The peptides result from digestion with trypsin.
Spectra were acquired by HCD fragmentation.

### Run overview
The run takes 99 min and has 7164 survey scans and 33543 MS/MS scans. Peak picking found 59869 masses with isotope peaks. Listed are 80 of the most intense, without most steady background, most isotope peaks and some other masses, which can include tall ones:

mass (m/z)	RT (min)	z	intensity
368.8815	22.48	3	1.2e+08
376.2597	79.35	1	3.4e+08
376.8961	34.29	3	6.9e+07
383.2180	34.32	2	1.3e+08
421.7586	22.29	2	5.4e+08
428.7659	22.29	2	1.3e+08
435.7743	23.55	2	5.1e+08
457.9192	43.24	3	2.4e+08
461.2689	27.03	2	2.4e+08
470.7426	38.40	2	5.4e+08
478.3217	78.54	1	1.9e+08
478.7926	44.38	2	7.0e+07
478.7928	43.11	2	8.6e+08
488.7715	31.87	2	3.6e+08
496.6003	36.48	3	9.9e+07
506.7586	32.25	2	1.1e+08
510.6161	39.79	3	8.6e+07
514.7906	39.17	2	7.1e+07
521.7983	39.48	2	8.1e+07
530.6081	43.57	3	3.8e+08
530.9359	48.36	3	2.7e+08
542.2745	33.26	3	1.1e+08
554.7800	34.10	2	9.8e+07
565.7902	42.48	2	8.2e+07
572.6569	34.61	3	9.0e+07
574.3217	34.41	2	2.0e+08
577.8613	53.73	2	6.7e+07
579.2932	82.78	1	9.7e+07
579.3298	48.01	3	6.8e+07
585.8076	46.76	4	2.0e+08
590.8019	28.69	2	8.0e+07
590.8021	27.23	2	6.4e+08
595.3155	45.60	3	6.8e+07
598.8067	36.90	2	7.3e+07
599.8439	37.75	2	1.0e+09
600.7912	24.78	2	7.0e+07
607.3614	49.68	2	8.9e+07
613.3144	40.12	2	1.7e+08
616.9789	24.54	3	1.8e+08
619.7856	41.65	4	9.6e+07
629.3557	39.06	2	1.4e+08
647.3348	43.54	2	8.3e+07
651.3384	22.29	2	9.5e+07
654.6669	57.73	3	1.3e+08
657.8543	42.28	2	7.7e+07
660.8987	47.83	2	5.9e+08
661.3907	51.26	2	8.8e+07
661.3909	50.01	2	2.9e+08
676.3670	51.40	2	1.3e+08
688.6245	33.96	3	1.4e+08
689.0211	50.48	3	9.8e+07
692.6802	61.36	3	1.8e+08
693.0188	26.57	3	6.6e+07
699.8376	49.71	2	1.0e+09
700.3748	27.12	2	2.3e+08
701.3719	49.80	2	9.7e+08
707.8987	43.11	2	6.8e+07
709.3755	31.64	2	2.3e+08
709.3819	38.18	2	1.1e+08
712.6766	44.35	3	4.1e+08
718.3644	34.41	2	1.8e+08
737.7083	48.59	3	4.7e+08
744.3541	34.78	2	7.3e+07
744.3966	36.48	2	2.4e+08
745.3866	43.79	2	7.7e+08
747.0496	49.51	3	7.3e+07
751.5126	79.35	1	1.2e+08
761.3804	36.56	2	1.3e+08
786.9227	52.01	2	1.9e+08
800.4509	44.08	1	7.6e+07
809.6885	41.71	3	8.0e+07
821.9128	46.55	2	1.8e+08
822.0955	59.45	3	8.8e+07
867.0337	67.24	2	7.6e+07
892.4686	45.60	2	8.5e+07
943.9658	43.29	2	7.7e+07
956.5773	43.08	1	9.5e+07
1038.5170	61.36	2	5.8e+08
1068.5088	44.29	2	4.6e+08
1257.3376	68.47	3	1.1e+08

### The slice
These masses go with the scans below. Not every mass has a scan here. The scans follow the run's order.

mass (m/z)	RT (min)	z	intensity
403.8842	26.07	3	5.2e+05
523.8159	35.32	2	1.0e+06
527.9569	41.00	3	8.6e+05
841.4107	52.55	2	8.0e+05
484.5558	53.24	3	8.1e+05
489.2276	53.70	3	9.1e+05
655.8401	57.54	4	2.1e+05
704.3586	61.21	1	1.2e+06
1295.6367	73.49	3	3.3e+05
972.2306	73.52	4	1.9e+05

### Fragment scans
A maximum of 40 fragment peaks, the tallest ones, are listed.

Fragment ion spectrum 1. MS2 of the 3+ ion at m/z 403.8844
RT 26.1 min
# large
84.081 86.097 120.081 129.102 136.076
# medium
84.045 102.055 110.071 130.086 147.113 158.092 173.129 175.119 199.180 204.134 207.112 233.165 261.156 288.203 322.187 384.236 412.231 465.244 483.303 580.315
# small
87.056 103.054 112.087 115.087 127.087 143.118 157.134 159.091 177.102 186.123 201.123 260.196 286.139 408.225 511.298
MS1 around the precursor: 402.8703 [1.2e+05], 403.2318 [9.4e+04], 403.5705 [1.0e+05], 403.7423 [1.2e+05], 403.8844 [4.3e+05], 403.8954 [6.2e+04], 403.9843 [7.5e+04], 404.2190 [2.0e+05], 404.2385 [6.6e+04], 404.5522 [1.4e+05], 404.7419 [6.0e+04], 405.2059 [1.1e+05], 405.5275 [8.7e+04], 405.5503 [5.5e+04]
Best candidate: RPTGVSFGFGGK (99%)
Labelled peaks: K-NH3 immonium (84.081); R-NH3 immonium (112.087); F immonium (120.081); y1-H2O (129.102); y1-NH3 (130.086); y1 (147.113); y2-H2O (186.123); y2 (204.134); y3 (261.156); a4 (384.236); y4 (408.225); b4 (412.231); y5 (465.244); a5 (483.303); b5 (511.298); b6-H2O (580.315)

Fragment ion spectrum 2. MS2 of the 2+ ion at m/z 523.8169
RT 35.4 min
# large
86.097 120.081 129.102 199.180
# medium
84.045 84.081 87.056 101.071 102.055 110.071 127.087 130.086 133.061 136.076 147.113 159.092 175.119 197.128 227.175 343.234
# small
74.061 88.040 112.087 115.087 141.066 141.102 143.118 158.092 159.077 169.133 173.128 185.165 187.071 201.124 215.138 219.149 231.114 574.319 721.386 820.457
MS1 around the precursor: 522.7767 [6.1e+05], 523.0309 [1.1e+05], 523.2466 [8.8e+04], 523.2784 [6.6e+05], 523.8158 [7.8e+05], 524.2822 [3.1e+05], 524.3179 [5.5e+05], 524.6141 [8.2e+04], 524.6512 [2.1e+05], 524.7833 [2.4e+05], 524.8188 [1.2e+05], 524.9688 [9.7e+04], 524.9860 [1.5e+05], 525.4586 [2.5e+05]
Best candidate: IIVFSGSPVK (99%)
Labelled peaks: K-NH3 immonium (84.081); L/I immonium (86.097); F immonium (120.081); y1-H2O (129.102); y1-NH3 (130.086); y1 (147.113); internal PV-CO (169.133); internal PV (197.128); a2 (199.180); b2 (227.175); y3 (343.234); y6 (574.319); y7 (721.386); y8 (820.457)

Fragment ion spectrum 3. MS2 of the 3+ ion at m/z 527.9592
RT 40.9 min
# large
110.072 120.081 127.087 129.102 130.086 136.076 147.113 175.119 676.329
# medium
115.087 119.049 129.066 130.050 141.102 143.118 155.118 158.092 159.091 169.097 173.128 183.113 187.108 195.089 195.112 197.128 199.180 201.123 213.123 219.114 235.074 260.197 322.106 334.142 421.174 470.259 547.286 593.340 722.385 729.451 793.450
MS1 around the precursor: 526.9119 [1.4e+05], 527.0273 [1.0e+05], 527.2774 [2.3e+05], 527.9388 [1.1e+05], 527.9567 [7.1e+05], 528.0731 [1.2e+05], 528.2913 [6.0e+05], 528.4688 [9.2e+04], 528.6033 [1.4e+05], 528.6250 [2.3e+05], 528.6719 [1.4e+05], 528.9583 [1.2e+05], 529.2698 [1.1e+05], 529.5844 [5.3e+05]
Best candidate: KFAAEEISSM[Oxidation]VLIK (90%)
Labelled peaks: F immonium (120.081); y1-H2O (129.102); y1-NH3 (130.086); y1 (147.113); y2 (260.197); internal SSM[Oxidation] (322.106); internal SM[Oxidation]V (334.142); internal SSM[Oxidation]V (421.174); b5 (547.286); b6 (676.329); y7-CH4SO (729.451); y7 (793.450)

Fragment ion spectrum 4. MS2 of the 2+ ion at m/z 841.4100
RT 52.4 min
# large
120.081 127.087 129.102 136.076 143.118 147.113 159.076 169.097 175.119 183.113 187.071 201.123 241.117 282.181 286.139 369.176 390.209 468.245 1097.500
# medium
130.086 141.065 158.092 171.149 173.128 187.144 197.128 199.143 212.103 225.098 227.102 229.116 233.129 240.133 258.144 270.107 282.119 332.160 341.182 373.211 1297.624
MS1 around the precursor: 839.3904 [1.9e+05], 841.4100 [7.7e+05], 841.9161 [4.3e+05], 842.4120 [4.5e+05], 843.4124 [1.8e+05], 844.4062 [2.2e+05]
Best candidate: no peptide assigned

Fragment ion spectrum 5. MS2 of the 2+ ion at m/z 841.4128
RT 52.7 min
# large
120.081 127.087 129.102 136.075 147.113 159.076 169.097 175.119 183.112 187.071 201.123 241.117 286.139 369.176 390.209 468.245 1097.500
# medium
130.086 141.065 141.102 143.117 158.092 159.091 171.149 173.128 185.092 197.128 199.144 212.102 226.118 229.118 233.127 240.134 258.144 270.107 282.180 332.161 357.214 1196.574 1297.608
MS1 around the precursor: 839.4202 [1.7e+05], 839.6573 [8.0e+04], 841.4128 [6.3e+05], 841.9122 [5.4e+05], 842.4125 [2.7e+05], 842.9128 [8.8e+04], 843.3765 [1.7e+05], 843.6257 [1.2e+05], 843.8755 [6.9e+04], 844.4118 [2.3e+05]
Best candidate: [Formyl]-SAVVTVPAYFNDSQR (35%) / SAVVT[Formyl]VPAYFNDSQR (5%) / something else (60%)
Too few site-determining ions to place the modification firmly.
Labelled peaks under the best match: F immonium (120.081); Y immonium (136.075); internal PA-CO (141.102); y1-NH3 (158.092); a2 (159.076); internal PA (169.097); internal VV-CO (171.149); internal VT-CO (173.128); y1 (175.119); internal VT-H2O (183.112); b2 (187.071); internal VP (197.128); internal VV (199.144); internal VT (201.123); a3 (258.144); b3 (286.139); internal PAY (332.161); y3 (390.209); b5-H2O (468.245); y9 (1097.500); y10 (1196.574); y11 (1297.608)

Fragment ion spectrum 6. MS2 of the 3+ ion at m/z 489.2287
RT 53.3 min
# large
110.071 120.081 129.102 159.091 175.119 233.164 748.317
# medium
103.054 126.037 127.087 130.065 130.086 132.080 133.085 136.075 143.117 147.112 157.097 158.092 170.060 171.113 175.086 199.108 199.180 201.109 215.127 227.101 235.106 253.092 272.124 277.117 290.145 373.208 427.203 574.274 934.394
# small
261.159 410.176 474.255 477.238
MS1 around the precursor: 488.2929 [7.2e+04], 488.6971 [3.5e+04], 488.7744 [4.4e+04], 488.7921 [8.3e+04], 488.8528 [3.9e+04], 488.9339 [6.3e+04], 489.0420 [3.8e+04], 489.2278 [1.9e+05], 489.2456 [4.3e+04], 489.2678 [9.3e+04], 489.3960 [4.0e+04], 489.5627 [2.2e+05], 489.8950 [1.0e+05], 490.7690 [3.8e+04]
Best candidate: LGVDFWC[Propionamide]FHDR (90%)
Labelled peaks: H immonium (110.071); F immonium (120.081); internal GV-CO (129.102); a2 (143.117); internal GV (157.097); y1-NH3 (158.092); W immonium (159.091); b2 (171.113); y1 (175.119); internal HD (253.092); internal GVD (272.124); y2 (290.145); y3-NH3 (410.176); y3 (427.203); y4 (574.274); y5 (748.317); y6 (934.394)

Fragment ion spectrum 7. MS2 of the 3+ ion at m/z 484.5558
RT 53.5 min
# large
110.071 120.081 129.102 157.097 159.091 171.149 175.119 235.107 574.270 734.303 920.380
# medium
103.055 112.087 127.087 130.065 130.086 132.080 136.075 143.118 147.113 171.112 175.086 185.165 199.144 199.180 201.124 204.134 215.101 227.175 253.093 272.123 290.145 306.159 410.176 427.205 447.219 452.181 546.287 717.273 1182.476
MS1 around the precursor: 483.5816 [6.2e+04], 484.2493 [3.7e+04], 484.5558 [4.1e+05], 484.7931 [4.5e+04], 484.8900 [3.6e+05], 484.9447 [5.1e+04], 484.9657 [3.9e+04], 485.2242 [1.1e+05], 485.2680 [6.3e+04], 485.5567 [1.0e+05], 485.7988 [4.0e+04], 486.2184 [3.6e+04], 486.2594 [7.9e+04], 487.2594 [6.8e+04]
Compared with scan 6, this peptide measures about 14.02 Da lighter. The peaks in common include scan 6's b2, y1, y2, y3 and y4. Shifted by that mass: that scan's y5 to 734.303, y6 to 920.380.
Best candidate: LGVDFWC[Carbamidomethyl]FHDR (99%)
Labelled peaks: H immonium (110.071); R-NH3 immonium (112.087); F immonium (120.081); internal GV-CO (129.102); a2 (143.118); internal GV (157.097); W immonium (159.091); b2 (171.112); y1 (175.119); internal VD (215.101); internal HD (253.093); internal GVD (272.123); y2 (290.145); y3-NH3 (410.176); y3 (427.205); y6-NH3++ (452.181); y4 (574.270); y5-NH3 (717.273); y5 (734.303); y6 (920.380); y8 (1182.476)

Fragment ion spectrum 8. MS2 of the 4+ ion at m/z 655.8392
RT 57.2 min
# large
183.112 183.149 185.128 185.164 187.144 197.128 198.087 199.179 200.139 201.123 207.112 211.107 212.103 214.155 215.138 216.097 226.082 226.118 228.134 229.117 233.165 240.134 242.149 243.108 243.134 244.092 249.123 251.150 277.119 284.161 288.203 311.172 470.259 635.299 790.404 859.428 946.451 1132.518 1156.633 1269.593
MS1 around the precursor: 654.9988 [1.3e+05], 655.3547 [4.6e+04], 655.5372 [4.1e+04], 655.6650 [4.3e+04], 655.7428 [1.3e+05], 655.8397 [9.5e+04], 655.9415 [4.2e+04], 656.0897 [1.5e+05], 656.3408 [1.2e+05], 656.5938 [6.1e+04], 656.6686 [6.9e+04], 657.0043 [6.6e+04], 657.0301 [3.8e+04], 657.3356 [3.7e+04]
Best candidate: GIVQNIATASSPVLHWSQGHQFSR (60%) / something else (40%)
Labelled peaks: y10++ (635.299); y7 (859.428); y8 (946.451); y10 (1269.593)

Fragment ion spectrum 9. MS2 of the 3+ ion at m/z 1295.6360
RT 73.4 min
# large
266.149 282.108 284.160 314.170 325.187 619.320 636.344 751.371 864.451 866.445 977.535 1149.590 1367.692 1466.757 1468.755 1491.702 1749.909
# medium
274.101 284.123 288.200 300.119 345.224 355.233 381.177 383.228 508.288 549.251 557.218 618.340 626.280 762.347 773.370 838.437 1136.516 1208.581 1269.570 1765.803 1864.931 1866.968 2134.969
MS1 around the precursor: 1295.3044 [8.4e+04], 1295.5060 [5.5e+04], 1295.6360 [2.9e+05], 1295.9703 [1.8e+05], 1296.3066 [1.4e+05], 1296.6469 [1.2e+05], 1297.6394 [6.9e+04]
Best candidate: LEAISTGGHPASSPADASDAALDPSVVAFGDLIDQYLGR selected as M+1 (90%)
Labelled peaks: internal PSV-H2O (266.149); internal DAS (274.101); internal DPS-H2O (282.108); internal PAD (284.123); internal PSV (284.160); internal DPS (300.119); b3 (314.170); y3 (345.224); internal PSVV (383.228); y4 (508.288); internal PADASD (557.218); y5-NH3 (619.320); y5 (636.344); y6 (751.371); a9 (838.437); y7 (864.451); b9 (866.445); y8 (977.535); y10 (1149.590); b13 (1208.581); y12 (1367.692); y13 (1466.757); b16 (1491.702); y16 (1749.909); y17 (1864.931); b23 (2134.969)

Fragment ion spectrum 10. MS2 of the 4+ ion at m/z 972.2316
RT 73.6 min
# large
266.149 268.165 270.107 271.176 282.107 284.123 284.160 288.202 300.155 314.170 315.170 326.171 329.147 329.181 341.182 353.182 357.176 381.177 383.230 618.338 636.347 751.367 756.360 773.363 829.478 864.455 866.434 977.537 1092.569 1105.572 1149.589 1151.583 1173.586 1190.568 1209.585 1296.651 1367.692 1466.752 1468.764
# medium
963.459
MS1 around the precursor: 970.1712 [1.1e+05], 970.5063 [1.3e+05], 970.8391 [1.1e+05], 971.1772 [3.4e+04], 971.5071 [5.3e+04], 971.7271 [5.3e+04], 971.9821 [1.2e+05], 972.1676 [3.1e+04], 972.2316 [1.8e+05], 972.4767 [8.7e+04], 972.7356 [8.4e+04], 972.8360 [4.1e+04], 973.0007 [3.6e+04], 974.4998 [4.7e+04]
Best candidate: LEAISTGGHPASSPADASDAALDPSVVAFGDLIDQYLGR selected as M+2 (90%)
Labelled peaks: internal PSV-H2O (266.149); internal PAD (284.123); internal PSV (284.160); internal ALD (300.155); b3 (314.170); internal LDP (326.171); internal IDQ (357.176); internal PSVV (383.230); y5 (636.347); y6 (751.367); y7 (864.455); b9 (866.434); y8 (977.537); y9 (1092.569); y10 (1149.589); b13-H2O (1190.568); b26++ (1209.585); y11 (1296.651); y12 (1367.692); y13 (1466.752)

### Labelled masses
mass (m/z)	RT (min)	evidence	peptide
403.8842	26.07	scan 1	RPTGVSFGFGGK
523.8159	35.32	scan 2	IIVFSGSPVK
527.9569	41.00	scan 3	KFAAEEISSM[Oxidation]VLIK
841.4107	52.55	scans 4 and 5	[Formyl]-SAVVTVPAYFNDSQR (only a guess)
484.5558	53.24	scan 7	LGVDFWC[Carbamidomethyl]FHDR
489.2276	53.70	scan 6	LGVDFWC[Propionamide]FHDR
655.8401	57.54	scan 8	GIVQNIATASSPVLHWSQGHQFSR (uncertain)
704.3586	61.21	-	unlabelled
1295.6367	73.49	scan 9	LEAISTGGHPASSPADASDAALDPSVVAFGDLIDQYLGR selected as M+1
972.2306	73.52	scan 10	LEAISTGGHPASSPADASDAALDPSVVAFGDLIDQYLGR selected as M+2